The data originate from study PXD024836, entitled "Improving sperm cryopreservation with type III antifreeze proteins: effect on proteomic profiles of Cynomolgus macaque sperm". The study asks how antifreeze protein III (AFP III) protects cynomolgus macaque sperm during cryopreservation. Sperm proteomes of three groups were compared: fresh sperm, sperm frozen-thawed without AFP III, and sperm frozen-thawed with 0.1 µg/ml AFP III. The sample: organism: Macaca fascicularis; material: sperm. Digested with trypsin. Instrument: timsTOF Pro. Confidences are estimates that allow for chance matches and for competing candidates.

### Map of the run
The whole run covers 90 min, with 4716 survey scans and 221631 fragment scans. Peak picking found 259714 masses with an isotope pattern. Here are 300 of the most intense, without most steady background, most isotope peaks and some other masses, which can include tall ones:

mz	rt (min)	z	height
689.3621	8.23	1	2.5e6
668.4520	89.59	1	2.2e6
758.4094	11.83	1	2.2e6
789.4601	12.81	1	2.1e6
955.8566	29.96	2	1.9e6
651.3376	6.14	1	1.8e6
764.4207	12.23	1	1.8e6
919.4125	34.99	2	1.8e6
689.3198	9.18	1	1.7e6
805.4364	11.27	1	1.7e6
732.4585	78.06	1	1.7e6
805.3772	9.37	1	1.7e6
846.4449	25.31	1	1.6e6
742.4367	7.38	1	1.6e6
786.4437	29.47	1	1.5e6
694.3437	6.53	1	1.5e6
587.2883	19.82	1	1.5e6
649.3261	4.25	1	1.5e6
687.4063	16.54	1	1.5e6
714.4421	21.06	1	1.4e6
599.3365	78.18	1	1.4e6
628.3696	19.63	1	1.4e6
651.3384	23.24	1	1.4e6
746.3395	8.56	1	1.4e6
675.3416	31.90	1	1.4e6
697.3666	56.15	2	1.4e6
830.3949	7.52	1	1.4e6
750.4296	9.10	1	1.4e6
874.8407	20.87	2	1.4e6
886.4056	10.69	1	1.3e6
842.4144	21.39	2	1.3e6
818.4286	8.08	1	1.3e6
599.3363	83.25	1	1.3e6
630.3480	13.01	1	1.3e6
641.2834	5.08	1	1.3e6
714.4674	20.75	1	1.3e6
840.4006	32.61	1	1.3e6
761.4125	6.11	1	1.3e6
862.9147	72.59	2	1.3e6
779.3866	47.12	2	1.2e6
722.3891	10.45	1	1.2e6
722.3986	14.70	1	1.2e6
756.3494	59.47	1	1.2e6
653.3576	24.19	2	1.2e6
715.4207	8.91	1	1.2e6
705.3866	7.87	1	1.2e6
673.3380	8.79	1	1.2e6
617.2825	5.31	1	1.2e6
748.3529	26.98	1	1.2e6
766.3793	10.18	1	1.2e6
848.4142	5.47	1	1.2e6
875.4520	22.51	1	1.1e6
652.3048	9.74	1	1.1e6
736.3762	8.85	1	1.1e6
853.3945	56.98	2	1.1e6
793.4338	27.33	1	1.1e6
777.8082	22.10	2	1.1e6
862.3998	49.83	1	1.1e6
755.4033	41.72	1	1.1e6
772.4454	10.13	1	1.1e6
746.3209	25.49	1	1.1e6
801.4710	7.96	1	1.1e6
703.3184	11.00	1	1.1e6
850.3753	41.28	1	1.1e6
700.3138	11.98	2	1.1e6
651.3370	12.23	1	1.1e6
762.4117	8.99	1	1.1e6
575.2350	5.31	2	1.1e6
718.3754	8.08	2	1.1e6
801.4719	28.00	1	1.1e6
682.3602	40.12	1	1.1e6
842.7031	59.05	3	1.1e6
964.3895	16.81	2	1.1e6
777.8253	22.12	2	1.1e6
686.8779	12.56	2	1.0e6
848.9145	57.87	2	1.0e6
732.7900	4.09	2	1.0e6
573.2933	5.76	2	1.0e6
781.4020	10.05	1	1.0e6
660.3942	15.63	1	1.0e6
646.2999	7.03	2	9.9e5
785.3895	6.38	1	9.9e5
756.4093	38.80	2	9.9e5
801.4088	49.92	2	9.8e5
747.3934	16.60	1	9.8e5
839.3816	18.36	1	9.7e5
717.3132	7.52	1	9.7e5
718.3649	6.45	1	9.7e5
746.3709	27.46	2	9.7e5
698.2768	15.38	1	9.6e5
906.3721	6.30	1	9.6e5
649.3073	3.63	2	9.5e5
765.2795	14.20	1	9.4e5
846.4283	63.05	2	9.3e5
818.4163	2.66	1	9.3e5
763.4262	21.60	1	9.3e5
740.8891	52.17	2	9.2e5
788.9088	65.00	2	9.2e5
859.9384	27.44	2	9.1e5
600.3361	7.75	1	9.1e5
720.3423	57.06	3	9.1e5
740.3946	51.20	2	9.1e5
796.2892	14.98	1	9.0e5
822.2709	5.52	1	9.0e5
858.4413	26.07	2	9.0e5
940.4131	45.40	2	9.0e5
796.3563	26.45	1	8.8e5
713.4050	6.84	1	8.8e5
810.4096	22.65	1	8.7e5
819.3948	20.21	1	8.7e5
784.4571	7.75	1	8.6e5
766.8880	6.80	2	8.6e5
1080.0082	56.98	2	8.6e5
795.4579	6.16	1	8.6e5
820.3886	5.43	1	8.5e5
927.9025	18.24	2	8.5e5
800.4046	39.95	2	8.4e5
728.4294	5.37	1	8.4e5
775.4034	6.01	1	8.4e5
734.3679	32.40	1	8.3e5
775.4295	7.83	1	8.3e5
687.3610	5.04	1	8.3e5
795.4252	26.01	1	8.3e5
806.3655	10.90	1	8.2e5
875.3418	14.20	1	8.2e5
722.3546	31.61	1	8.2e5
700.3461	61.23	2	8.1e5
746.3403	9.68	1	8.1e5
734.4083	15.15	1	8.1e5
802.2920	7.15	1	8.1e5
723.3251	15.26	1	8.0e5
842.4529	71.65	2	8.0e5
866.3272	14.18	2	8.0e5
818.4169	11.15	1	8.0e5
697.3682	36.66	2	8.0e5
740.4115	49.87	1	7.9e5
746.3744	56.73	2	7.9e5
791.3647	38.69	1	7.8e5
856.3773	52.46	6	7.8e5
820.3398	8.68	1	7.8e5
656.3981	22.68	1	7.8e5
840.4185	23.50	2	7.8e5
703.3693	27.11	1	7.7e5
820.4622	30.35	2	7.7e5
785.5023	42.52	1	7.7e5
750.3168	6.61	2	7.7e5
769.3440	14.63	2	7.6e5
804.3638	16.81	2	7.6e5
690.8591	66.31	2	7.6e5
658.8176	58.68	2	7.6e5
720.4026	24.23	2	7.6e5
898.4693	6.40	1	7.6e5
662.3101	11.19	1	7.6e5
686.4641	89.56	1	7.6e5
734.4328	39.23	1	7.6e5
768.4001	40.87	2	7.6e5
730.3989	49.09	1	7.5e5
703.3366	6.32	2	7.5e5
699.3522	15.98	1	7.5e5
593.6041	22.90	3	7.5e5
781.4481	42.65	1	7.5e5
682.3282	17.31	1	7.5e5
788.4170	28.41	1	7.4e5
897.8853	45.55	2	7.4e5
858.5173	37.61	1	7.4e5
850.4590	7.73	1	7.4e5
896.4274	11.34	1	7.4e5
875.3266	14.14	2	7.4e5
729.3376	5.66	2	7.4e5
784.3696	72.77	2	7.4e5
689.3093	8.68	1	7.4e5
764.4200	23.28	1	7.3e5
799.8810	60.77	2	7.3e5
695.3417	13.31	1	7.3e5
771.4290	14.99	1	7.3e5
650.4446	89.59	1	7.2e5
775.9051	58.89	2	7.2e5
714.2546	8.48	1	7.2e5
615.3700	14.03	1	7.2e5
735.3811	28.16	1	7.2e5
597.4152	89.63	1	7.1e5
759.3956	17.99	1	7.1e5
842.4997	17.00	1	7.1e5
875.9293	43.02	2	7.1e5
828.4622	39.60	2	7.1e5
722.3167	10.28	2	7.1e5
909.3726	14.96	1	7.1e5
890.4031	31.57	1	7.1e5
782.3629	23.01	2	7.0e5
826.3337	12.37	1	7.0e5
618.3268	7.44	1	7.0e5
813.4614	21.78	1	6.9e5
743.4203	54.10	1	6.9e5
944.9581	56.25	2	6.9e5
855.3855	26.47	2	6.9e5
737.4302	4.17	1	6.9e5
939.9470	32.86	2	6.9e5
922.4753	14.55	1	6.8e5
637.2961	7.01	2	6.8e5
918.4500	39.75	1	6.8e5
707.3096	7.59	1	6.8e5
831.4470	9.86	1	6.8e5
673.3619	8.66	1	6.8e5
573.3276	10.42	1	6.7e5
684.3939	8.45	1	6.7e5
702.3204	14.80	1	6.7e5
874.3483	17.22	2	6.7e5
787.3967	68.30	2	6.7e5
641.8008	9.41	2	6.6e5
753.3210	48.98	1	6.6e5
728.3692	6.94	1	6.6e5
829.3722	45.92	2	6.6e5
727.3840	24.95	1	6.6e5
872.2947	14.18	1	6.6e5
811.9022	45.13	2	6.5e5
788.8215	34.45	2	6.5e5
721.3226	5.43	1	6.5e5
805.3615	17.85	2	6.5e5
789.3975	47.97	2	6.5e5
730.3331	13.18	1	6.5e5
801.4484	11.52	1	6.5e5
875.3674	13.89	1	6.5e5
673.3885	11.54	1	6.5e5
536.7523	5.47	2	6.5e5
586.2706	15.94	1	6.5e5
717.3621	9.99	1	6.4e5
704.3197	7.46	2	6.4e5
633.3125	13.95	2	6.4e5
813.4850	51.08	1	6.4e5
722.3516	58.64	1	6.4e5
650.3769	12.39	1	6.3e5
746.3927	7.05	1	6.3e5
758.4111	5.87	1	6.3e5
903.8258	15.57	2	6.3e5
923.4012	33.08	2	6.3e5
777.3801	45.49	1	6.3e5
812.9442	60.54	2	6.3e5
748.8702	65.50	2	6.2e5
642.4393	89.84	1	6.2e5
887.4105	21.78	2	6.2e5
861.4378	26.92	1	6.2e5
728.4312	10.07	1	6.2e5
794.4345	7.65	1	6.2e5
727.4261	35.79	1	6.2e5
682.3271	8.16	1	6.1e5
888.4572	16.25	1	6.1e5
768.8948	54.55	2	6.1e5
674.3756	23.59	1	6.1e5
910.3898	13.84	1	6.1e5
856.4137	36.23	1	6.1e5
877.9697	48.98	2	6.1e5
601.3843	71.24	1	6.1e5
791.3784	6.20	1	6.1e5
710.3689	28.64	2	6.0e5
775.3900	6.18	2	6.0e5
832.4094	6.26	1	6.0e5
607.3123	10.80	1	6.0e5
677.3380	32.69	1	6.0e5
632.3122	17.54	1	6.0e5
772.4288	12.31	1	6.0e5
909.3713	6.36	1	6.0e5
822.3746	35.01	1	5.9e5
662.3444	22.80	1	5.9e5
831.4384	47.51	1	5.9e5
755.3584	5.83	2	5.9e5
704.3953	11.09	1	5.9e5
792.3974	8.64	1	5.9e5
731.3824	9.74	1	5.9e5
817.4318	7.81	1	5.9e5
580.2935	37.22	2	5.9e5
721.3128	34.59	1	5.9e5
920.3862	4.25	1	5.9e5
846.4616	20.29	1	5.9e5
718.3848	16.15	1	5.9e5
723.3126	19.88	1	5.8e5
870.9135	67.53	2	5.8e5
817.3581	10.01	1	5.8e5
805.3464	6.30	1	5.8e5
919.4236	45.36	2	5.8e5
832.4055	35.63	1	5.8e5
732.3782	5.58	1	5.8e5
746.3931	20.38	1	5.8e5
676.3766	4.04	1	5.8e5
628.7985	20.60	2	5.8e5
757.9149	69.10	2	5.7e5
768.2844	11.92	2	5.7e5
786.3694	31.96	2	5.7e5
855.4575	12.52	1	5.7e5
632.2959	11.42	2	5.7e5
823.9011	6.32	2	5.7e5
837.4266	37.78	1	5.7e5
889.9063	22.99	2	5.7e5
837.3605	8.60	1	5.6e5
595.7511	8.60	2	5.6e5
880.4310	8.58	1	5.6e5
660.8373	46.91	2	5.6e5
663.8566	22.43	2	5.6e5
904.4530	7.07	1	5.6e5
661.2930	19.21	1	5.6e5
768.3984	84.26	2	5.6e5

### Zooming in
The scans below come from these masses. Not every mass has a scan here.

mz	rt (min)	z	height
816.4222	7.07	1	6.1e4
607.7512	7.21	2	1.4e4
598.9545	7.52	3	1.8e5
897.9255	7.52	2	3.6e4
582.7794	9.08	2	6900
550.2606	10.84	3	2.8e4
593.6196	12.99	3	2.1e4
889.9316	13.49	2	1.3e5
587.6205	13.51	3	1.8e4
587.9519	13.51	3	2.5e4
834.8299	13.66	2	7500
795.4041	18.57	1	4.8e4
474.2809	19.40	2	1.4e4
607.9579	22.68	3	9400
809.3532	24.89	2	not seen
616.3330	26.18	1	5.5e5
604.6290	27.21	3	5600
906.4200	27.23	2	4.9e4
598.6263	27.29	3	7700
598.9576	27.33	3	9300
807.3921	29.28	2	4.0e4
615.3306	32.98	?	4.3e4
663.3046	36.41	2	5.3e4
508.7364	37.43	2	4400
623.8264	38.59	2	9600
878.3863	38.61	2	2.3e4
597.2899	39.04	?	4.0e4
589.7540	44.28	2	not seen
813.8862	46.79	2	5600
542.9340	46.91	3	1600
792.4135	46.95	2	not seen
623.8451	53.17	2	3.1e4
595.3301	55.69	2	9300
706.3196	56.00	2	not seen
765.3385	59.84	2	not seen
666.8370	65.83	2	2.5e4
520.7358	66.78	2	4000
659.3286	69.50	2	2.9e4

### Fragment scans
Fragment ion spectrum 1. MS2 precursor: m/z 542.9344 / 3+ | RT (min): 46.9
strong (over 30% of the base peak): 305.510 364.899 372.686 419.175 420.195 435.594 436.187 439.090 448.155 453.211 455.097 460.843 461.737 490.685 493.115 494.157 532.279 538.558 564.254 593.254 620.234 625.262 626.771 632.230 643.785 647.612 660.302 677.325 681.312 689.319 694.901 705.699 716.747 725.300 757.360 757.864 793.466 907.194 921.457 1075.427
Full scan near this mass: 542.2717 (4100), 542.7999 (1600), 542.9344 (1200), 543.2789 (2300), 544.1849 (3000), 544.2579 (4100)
Interpretation: none found

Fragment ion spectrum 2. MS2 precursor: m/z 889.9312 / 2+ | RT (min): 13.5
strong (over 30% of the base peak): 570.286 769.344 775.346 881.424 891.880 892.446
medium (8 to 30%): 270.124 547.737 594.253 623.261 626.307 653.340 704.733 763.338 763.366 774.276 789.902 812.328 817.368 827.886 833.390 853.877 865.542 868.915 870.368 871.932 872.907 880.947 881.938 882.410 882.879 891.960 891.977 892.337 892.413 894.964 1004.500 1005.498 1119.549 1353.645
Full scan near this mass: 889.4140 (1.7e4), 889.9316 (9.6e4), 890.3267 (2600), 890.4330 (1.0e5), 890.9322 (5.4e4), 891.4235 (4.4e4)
Interpretation: LKGETMDLQHGSSFTK (confidence 0.90)
Assigned peaks: 769.344 y14++, 881.424 p-NH3++, 626.307 y6, 833.390 y15++, 763.366 y7, 1004.500 y9

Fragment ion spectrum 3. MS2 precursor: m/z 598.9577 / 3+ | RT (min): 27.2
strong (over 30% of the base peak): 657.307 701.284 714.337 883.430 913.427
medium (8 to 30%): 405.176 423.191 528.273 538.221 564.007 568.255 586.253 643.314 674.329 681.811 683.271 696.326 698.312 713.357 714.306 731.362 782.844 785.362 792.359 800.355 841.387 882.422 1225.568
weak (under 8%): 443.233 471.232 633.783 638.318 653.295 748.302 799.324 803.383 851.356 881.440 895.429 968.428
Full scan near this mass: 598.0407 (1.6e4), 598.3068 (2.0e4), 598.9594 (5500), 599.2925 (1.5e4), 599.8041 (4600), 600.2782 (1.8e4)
Interpretation: IVYGHLDDPAGQ(-nh3)EIER (confidence 0.35)
Assigned peaks: 714.337 y6, 913.427 b8, 657.307 y5, 882.422 y8, 782.844 y14-H2O++, 841.387 y15++, 785.362 y7, 696.326 y6-H2O, 681.811 y12++, 528.273 y4-H2O, 1225.568 y11, 471.232 int(YGHL), 895.429 b8-H2O

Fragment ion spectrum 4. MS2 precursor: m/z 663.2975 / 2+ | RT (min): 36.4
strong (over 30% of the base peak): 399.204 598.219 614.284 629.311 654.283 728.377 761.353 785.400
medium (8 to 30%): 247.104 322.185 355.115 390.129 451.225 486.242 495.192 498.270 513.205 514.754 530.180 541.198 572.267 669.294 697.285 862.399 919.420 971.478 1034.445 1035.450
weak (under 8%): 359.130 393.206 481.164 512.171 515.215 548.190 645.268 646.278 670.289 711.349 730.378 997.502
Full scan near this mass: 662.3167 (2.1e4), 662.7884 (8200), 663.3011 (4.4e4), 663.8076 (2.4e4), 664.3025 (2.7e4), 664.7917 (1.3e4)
Interpretation: QYN(deam)GTFYEFR (confidence 0.85); QYNGTFYEFR via the M+1 peak (confidence 0.05)
The 1 Da shift has two readings: isotope or deamidation.
Assigned peaks, assuming the first: 654.283 p-H2O++, 614.284 y4, 761.353 y5, 1035.450 y8 M+1, 1034.445 y8, 919.420 y7, 322.185 y2, 451.225 y3, 862.399 y6, 390.129 b3-NH3, 548.190 b5-NH3

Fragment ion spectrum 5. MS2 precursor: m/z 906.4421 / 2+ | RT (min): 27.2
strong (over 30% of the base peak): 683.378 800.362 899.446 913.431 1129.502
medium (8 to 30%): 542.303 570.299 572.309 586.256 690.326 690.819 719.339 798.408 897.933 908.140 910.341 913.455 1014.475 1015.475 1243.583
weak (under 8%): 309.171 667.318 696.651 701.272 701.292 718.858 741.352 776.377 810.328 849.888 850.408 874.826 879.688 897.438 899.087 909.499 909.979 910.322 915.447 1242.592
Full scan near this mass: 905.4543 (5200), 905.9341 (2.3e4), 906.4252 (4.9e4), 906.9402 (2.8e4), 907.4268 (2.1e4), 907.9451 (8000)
Interpretation: IVYGHLDDPAGQEIER (confidence 0.90)
Assigned peaks: 899.446 y8, 800.362 y14++, 913.431 b8, 1129.502 y10, 683.378 b6, 570.299 b5, 1014.475 y9, 798.408 b7, 542.303 a5, 897.933 p-NH3++, 690.326 y12++, 1242.592 y11, 897.438 p-H2O++

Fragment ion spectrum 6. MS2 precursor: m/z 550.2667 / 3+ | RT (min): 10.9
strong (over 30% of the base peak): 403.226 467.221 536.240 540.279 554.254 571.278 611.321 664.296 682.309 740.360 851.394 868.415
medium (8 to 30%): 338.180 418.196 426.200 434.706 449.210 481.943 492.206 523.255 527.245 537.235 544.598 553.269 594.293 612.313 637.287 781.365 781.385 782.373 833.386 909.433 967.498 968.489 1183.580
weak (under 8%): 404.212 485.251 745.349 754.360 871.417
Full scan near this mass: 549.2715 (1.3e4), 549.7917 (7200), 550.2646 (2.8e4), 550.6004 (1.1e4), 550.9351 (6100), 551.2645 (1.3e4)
Interpretation: HSLESQVQEAHLDR (confidence 0.99)
Assigned peaks: 740.360 y6, 611.321 y5, 868.415 y7, 682.309 b6, 540.279 y4, 536.240 b5-H2O, 467.221 b4, 554.254 b5, 851.394 y7-NH3, 664.296 b6-H2O, 403.226 y3, 967.498 y8, 781.385 b7, 523.255 y4-NH3, 449.210 b4-H2O, 544.598 p-NH3+++, 338.180 b3, 909.433 b8, 594.293 y5-NH3, 426.200 y7-NH3++, 434.706 y7++

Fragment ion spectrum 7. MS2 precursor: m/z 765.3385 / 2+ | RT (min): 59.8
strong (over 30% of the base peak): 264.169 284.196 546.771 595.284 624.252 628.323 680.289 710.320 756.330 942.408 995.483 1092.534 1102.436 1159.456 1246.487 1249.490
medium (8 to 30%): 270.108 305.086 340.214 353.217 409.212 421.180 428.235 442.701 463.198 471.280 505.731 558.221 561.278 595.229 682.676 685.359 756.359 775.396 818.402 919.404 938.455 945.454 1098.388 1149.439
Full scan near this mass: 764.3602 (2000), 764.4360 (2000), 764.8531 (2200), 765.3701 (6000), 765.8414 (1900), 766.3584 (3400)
Interpretation: GLISGC(cam)TMDWFSR (confidence 0.99)
Assigned peaks: 942.408 y7, 680.289 y11++, 1246.487 y10, 710.320 y5, 1159.456 y9, 1102.436 y8, 284.196 b3, 756.330 p-H2O++, 421.180 y6++, 409.212 y3, 353.217 b4-H2O, 463.198 y7-NH3++

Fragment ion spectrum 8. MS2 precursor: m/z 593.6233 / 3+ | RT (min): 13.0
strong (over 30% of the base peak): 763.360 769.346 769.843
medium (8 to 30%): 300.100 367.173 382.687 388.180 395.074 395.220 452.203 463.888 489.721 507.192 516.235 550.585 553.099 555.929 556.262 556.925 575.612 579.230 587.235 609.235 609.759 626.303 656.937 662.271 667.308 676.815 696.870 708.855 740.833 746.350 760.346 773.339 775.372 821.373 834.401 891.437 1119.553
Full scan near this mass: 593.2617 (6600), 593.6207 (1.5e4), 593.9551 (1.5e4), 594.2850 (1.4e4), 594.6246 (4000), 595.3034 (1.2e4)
The same neutral mass as scan 2, at another charge. Recurring here: that scan's y6, y7 and y14++.
Interpretation: LKGETMDLQHGSSFTK (confidence 0.90)
Assigned peaks: 769.843 y14++ M+1, 769.346 y14++, 763.360 y7, 556.262 y15+++ M+1, 555.929 y15+++, 626.303 y6, 667.308 y12-H2O++, 395.220 y3, 740.833 y13++, 760.346 y14-H2O++, 1119.553 y10, 746.350 y7-NH3, 775.372 b7, 388.180 b7++, 891.437 y8

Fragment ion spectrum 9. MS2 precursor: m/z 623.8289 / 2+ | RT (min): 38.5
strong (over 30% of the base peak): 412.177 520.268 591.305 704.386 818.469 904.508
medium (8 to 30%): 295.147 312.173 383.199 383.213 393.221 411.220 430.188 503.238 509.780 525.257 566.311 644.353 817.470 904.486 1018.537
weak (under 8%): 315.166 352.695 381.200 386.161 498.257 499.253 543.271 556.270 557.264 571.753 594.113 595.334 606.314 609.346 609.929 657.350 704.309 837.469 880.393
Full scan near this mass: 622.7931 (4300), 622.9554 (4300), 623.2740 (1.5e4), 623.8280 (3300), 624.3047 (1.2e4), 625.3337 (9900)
Interpretation: DLNSLIAHAHR (confidence 0.99)
Assigned peaks: 704.386 y6, 591.305 y5, 520.268 y4, 904.508 y8, 412.177 b4-H2O, 817.470 y7, 383.213 y3, 430.188 b4, 525.257 b5-H2O, 509.780 y9++, 1018.537 y9, 312.173 y2, 393.221 int(IAHA), 295.147 y2-NH3, 503.238 y4-NH3, 566.311 y10++, 352.695 y6++, 543.271 b5, 315.166 a3

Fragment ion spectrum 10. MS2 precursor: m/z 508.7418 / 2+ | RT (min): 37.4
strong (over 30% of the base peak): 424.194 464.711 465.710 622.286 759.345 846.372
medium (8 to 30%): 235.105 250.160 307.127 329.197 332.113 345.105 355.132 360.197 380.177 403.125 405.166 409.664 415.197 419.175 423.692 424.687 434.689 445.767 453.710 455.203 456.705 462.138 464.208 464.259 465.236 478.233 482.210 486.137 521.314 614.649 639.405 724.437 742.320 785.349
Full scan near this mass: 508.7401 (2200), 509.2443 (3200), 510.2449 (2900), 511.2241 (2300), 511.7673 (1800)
Interpretation: GISHDFQGR (confidence 0.99)
Assigned peaks: 622.286 y5, 846.372 y7, 759.345 y6, 380.177 y6++, 423.692 y7++, 785.349 b7, 742.320 y6-NH3, 360.197 y3

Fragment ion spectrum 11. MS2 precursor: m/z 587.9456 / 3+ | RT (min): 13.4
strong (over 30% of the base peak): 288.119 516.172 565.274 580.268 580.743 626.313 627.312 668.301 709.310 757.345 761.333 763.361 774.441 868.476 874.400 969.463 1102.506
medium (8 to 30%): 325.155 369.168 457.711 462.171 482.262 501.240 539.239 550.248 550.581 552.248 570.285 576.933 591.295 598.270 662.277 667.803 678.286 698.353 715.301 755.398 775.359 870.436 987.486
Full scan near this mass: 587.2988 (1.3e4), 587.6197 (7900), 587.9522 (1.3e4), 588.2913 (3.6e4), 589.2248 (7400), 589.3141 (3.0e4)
Interpretation: LKGETMDLQ(-nh3)HGSSFTK (confidence 0.40)
Assigned peaks: 874.400 y8, 626.313 y6, 757.345 b7-H2O, 288.119 int(GET), 1102.506 y10, 969.463 y9-H2O, 763.361 y7, 667.803 y12++, 987.486 y9, 482.262 y4, 870.436 b8-H2O, 775.359 b7

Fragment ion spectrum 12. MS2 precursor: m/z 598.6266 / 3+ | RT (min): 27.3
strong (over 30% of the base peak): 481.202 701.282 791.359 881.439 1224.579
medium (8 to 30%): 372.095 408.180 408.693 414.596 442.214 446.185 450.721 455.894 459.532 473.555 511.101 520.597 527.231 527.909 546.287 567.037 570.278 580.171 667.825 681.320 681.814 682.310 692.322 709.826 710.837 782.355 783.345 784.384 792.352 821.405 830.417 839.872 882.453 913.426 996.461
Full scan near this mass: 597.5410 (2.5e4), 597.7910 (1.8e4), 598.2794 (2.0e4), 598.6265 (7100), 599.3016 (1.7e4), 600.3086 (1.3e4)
Interpretation: IVYGHLDDPAGQEIE(-h2o)R (confidence 0.15); IVYGHLDDPAGQE(-h2o)IER (confidence 0.15)
The peaks do not settle the modification site.
Assigned peaks, assuming the first: 881.439 y8, 791.359 y14++, 1224.579 y11, 481.202 int(HLDD), 709.826 y13++, 996.461 y9, 527.909 y14+++, 473.555 y13+++, 782.355 y14-H2O++, 784.384 y7, 681.320 y12++, 913.426 b8

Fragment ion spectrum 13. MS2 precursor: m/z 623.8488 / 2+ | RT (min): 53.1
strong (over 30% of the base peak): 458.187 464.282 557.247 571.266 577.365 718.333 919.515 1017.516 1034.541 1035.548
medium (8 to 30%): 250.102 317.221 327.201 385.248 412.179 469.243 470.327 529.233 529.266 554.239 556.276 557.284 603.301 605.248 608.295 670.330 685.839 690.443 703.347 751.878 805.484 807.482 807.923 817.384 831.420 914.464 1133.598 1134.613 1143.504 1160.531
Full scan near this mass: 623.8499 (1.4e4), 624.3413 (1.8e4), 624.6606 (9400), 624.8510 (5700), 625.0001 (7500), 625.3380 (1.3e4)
Interpretation: IVDNDILFLGK (confidence 0.99)
Assigned peaks: 1035.548 y9 M+1, 1034.541 y9, 577.365 y5, 557.247 b5, 464.282 y4, 1017.516 y9-NH3, 919.515 y8, 458.187 int(DNDI), 690.443 y6, 670.330 b6, 805.484 y7, 1133.598 y10, 317.221 y3

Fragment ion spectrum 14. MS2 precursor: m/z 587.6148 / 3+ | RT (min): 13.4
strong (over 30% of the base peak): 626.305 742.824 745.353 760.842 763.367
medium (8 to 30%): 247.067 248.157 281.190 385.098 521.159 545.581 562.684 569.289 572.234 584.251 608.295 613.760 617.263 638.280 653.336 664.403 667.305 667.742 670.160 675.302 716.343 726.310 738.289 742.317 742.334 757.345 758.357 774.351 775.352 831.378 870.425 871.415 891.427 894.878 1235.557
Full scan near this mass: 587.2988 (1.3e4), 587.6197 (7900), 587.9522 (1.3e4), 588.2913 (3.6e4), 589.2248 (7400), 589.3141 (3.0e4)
Interpretation: LKGET(-h2o)MDLQHGSSFTK (confidence 0.20); LKGETMD(-h2o)LQHGSSFTK (confidence 0.15)
The peaks do not settle the modification site.
Assigned peaks, assuming the first: 626.305 y6, 763.367 y7, 745.353 y7-H2O, 757.345 b7, 569.289 y5, 675.302 b13-NH3++, 617.263 y11-NH3++, 281.190 b3-H2O, 667.305 y12++, 248.157 y2, 891.427 y8, 870.425 b8, 608.295 y6-H2O

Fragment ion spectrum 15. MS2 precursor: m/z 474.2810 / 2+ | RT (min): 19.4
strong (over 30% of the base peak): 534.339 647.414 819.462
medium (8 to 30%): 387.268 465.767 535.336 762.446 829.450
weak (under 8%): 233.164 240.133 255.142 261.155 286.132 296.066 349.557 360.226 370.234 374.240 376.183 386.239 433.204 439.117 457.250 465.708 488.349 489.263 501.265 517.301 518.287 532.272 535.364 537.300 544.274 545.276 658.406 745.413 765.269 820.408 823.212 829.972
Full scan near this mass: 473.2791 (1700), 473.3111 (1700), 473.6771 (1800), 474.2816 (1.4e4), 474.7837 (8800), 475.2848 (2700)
Interpretation: KGDIFLVR (confidence 0.90)
Assigned peaks: 819.462 y7, 647.414 y5, 534.339 y4, 762.446 y6, 465.767 p-NH3++, 387.268 y3, 433.204 int(GDIF), 745.413 y6-NH3, 517.301 y4-NH3, 360.226 int(FLV), 374.240 int(IFL), 544.274 b5-NH3, 376.183 int(DIF)

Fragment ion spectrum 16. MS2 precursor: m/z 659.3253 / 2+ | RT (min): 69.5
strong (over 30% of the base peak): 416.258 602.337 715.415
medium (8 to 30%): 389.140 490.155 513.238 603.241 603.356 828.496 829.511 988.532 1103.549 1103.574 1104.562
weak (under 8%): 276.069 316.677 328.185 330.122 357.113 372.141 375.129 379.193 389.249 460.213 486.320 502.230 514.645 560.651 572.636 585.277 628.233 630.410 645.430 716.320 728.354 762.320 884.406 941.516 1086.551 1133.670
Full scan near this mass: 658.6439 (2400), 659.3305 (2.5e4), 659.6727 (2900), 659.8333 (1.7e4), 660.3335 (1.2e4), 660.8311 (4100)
Interpretation: DVDC(cam)LLWAIGR (confidence 0.99)
Assigned peaks: 602.337 y5, 715.415 y6, 416.258 y4, 828.496 y7, 988.532 y8, 490.155 b4, 603.241 b5, 1103.574 y9, 330.122 b3, 502.230 int(DC(cam)LL), 884.406 b7-H2O, 375.129 int(VDC(cam)), 1086.551 y9-NH3, 716.320 b6

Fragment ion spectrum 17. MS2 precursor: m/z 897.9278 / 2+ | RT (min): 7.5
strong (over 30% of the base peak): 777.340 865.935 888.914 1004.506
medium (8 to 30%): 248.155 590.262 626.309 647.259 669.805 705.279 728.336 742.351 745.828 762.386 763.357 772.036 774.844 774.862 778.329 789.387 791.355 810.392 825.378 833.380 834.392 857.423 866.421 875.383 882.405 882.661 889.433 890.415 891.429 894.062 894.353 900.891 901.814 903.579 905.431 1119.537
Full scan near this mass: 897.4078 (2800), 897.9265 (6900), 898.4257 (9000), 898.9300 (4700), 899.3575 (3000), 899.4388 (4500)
Compared with scan 8, this peptide measures about 15.99 Da heavier. The peaks in common include that scan's y6, y7, y8 and y10. Shifted by that mass, divided by the ion's charge: that scan's b7 to 791.355, y14++ to 777.340.
Interpretation: LKGETM(ox)DLQHGSSFTK (confidence 0.90)
Assigned peaks: 865.935 p-CH4SO++, 777.340 y14++, 888.914 p-H2O++, 1004.506 y9, 891.429 y8, 248.155 y2, 626.309 y6, 763.357 y7, 1119.537 y10, 791.355 b7

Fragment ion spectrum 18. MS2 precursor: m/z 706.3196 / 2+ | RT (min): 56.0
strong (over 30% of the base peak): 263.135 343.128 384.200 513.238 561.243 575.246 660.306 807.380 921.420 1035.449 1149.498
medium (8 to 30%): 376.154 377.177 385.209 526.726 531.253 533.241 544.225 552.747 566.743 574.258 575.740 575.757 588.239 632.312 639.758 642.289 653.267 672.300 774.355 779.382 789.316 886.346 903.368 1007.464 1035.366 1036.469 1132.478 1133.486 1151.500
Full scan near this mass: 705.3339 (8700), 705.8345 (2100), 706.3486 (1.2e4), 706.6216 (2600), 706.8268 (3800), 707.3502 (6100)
Interpretation: VFHEFFGGNNPF (confidence 0.99)
Assigned peaks: 660.306 b5, 263.135 y2, 1149.498 b10, 513.238 b4, 921.420 b8, 384.200 b3, 1035.449 b9, 807.380 b6, 575.246 b10++, 1007.464 a9, 779.382 a6, 1133.486 b10-NH3 M+1, 566.743 b10-NH3++, 377.177 y3, 574.258 y10-H2O++, 1132.478 b10-NH3, 376.154 int(FGGN), 588.239 y6-NH3, 642.289 b5-H2O, 632.312 a5

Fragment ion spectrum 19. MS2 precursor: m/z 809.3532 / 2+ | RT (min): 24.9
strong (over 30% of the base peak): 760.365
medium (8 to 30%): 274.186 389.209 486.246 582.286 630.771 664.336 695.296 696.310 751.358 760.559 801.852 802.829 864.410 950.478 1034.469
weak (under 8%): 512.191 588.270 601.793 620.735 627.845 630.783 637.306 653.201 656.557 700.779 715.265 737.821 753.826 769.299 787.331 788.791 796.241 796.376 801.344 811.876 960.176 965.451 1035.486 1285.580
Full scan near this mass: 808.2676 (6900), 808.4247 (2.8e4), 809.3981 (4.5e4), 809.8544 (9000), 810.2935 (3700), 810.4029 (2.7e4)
Interpretation: DLEKS(ph)TAEFQDVR (confidence 0.95)
Assigned peaks: 760.365 p-H3PO4++, 864.410 y7, 664.336 y5, 486.246 b4, 389.209 y3, 1034.469 y9-H3PO4, 274.186 y2, 695.296 y11++, 965.451 y8, 630.783 y10++

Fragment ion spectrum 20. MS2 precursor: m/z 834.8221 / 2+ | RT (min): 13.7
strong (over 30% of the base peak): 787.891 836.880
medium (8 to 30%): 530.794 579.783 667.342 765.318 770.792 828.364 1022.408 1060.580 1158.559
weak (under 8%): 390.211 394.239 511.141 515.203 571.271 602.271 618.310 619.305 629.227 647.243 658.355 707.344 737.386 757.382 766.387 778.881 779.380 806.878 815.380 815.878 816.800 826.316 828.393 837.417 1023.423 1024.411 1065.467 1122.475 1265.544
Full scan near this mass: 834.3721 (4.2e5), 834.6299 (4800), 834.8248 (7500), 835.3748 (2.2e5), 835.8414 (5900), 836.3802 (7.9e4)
Interpretation: GAC(cam)N(deam)GSVDC(cam)EDITNR (confidence 0.65)
Assigned peaks: 1022.408 y8, 770.792 y13++, 826.316 p-NH3++, 618.310 y5, 629.227 b7-H2O, 390.211 y3, 1265.544 y11, 647.243 b7

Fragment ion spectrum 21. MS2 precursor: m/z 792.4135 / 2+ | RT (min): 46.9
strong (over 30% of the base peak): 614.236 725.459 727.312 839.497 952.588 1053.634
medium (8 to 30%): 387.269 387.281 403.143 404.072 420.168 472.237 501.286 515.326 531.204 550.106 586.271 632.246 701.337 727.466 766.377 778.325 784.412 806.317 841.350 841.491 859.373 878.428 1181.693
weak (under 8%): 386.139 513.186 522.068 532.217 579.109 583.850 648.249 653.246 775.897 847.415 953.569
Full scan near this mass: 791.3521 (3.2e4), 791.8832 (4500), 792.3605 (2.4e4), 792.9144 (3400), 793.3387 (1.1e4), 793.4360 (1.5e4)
Interpretation: DGTEQTINPIQIVR (confidence 0.99)
Assigned peaks: 839.497 y7, 725.459 y6, 1053.634 y9, 952.588 y8, 614.236 b6-H2O, 632.246 b6, 403.143 b4, 515.326 y4, 387.269 y3, 859.373 b8, 1181.693 y10, 531.204 b5, 472.237 int(EQTI), 513.186 b5-H2O

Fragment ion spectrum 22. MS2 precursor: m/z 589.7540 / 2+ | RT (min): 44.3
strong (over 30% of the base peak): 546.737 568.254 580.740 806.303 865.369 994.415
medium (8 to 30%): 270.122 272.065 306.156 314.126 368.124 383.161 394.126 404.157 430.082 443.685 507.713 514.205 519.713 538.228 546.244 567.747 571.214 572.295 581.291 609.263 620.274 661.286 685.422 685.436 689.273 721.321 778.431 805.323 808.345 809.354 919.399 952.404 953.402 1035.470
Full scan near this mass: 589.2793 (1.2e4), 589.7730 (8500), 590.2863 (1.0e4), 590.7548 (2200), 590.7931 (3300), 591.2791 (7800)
Interpretation: SPEGSMHFMR (confidence 0.99)
Assigned peaks: 865.369 y7, 994.415 y8, 580.740 p-H2O++, 721.321 y5, 571.214 b6-H2O, 546.244 y9++, 809.354 y6 M+1, 808.345 y6, 306.156 y2, 314.126 b3

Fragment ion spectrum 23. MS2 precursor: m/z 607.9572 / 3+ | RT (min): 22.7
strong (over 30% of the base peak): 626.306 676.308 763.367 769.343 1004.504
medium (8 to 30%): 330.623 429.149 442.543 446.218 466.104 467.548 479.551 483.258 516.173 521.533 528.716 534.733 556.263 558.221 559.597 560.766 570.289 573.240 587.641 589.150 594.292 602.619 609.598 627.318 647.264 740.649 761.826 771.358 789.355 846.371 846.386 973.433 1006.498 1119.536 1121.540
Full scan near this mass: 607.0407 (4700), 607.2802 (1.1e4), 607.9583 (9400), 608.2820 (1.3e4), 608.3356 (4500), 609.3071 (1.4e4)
Interpretation: LK(carb)GETMDLQHGSSFTK (confidence 0.35)
Assigned peaks: 769.343 y14++, 626.306 y6, 676.308 y12++, 763.367 y7, 1004.504 y9, 846.386 y15-NH3++, 446.218 y8++, 1119.536 y10

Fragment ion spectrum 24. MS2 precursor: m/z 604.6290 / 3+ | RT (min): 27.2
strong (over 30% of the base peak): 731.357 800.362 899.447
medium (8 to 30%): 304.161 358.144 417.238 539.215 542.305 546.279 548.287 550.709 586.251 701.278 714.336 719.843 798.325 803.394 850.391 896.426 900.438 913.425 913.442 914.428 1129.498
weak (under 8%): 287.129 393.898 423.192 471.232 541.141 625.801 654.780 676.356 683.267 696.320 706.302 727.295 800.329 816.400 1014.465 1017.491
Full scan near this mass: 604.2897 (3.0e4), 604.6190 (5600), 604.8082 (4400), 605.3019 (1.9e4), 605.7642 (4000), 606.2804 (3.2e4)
The same neutral mass as scan 5, at another charge and at about the same time. Shared peaks include scan 5's b8, y8, y9, y10 and y14++.
Interpretation: IVYGHLDDPAGQEIER (confidence 0.99)
Assigned peaks: 731.357 y6, 800.362 y14++, 899.447 y8, 546.279 y4, 417.238 y3, 1129.498 y10, 913.442 b8, 304.161 y2, 358.144 int(YGH), 714.336 y6-NH3, 423.192 int(GHLD), 1014.465 y9, 287.129 y2-NH3, 471.232 int(YGHL)

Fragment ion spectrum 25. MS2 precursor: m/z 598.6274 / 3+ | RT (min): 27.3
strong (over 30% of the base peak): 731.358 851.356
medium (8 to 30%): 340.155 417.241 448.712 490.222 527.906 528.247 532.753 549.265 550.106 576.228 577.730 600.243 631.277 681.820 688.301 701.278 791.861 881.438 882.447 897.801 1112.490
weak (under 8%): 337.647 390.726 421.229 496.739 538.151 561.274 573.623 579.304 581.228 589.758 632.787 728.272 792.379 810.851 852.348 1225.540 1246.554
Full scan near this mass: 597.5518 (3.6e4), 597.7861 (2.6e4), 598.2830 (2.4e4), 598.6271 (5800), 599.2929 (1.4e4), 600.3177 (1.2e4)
Interpretation: none found

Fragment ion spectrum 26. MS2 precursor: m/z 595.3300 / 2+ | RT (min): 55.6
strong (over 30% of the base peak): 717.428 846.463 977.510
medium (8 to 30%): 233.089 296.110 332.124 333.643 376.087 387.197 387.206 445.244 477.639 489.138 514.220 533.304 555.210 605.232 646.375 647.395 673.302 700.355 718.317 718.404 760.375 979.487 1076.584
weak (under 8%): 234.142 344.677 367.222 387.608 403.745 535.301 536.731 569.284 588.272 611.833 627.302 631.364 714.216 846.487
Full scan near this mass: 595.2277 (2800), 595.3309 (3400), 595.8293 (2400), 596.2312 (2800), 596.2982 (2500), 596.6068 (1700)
Interpretation: LVMEAIC(cam)ILK (confidence 0.99)
Assigned peaks: 977.510 y8, 717.428 y6, 533.304 y4, 332.124 int(MEA), 1076.584 y9, 387.206 int(IC(cam)I), 846.487 y7

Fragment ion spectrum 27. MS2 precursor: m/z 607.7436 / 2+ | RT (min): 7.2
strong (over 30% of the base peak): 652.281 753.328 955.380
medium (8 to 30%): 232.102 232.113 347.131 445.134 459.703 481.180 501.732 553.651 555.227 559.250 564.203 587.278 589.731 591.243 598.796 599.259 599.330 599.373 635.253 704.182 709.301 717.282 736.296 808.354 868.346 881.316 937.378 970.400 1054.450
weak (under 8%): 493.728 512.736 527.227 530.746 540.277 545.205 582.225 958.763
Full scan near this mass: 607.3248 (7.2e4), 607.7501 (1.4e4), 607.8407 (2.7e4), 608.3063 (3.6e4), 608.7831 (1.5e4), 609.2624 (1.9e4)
Interpretation: C(cam)VSDTPGYC(cam)R (confidence 0.99)
Assigned peaks: 652.281 y5, 955.380 y8, 753.328 y6, 555.227 y4, 868.346 y7, 635.253 y5-NH3, 1054.450 y9, 232.113 a2, 481.180 y3-NH3, 717.282 b7, 937.378 y8-H2O, 736.296 y6-NH3, 347.131 b3, 545.205 b5-H2O

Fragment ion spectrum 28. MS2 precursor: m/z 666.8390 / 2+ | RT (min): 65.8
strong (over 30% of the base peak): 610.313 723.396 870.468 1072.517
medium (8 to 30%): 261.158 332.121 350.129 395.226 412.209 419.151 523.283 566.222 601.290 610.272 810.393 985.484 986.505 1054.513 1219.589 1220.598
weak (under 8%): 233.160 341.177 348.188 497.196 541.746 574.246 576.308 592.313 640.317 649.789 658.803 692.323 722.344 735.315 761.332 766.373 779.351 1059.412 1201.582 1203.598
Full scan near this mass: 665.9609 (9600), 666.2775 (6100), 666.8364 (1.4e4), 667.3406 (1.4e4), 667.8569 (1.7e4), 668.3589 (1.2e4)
Interpretation: LFSDFLSQTFK (confidence 0.99)
Assigned peaks: 1072.517 y9, 610.313 y5, 723.396 y6, 870.468 y7, 985.484 y8, 350.129 int(FSD), 601.290 y10-H2O++, 395.226 y3, 810.393 b7, 1054.513 y9-H2O, 332.121 int(FSD-H2O), 1219.589 y10, 261.158 b2, 610.272 b5, 523.283 y4, 1201.582 y10-H2O, 497.196 int(FSDF), 233.160 a2, 348.188 b3

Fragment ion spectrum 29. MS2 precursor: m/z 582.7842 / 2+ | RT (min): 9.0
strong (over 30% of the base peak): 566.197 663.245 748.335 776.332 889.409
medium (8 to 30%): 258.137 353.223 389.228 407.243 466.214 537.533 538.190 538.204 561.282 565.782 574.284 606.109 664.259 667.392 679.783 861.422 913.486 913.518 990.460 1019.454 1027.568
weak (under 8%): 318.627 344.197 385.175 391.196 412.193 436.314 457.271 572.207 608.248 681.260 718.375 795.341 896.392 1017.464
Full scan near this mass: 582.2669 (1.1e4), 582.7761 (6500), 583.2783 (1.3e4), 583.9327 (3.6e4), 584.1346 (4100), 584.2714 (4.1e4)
Interpretation: unassigned

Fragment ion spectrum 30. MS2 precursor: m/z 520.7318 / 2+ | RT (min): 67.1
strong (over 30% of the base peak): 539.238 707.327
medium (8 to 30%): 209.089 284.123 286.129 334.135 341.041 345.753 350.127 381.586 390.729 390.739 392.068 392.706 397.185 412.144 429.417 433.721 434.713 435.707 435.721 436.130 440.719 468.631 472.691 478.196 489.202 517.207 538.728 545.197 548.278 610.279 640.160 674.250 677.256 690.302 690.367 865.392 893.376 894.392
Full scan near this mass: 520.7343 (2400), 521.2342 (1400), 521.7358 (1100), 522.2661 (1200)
Interpretation: FADPADYNK (confidence 0.30)
Assigned peaks: 707.327 y6, 539.238 y4, 690.302 y6-NH3, 610.279 y5, 334.135 b3, 284.123 int(ADP)

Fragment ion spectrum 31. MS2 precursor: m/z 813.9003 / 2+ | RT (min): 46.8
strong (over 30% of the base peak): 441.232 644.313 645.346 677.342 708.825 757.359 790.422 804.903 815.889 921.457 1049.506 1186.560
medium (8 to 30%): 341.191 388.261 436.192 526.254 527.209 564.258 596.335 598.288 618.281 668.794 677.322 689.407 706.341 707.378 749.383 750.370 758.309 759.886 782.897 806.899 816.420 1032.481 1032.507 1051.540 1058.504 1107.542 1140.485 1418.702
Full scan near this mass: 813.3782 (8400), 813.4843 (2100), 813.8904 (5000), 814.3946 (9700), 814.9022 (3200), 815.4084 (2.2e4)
Interpretation: LPETHQMLLQTC(cam)R (confidence 0.99)
Assigned peaks: 757.359 y12++, 921.457 y7, 804.903 p-H2O++, 790.422 y6, 644.313 y10++, 708.825 y11++, 441.232 b4, 1049.506 y8, 677.342 y5, 1186.560 y9, 706.341 b6, 1032.507 y8-NH3, 436.192 y3, 564.258 y4

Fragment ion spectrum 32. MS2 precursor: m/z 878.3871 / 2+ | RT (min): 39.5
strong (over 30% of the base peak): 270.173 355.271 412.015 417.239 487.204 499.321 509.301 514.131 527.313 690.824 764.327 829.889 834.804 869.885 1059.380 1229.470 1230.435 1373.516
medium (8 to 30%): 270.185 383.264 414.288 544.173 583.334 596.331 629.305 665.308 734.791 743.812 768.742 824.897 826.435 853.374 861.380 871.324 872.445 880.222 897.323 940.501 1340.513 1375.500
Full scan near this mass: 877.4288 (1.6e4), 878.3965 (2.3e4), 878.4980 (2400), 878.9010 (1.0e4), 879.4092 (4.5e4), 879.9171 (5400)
Interpretation: IDQGDDGDNFYVIER (confidence 0.55)
Assigned peaks: 869.885 p-NH3++, 764.327 y13++, 417.239 y3, 826.435 y6, 940.501 y7

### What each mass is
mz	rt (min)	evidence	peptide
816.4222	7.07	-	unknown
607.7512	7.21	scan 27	C(cam)VSDTPGYC(cam)R
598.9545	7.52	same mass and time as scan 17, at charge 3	LKGETM(ox)DLQHGSSFTK
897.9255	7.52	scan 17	LKGETM(ox)DLQHGSSFTK
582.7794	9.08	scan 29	unknown
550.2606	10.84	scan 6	HSLESQVQEAHLDR
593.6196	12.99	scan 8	LKGETMDLQHGSSFTK
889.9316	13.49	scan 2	LKGETMDLQHGSSFTK
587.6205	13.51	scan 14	LKGET(-h2o)MDLQHGSSFTK (only a guess)
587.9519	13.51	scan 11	LKGETMDLQ(-nh3)HGSSFTK (only a guess)
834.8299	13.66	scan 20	GAC(cam)N(deam)GSVDC(cam)EDITNR (uncertain)
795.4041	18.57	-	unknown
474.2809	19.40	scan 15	KGDIFLVR
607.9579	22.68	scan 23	LK(carb)GETMDLQHGSSFTK (only a guess)
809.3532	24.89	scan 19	DLEKS(ph)TAEFQDVR
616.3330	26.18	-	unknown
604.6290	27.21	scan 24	IVYGHLDDPAGQEIER
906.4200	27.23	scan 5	IVYGHLDDPAGQEIER
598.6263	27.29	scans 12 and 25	IVYGHLDDPAGQEIE(-h2o)R (only a guess)
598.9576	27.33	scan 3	IVYGHLDDPAGQ(-nh3)EIER (only a guess)
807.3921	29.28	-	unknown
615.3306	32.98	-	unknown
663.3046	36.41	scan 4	QYN(deam)GTFYEFR
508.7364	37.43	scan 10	GISHDFQGR
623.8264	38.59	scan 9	DLNSLIAHAHR
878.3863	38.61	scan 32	IDQGDDGDNFYVIER (uncertain)
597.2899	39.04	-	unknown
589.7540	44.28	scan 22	SPEGSMHFMR
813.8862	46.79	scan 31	LPETHQMLLQTC(cam)R
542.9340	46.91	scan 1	unknown
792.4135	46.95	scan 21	DGTEQTINPIQIVR
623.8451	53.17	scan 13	IVDNDILFLGK
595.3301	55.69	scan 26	LVMEAIC(cam)ILK
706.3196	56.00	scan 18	VFHEFFGGNNPF
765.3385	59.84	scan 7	GLISGC(cam)TMDWFSR
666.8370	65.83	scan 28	LFSDFLSQTFK
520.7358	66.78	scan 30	FADPADYNK (only a guess)
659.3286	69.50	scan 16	DVDC(cam)LLWAIGR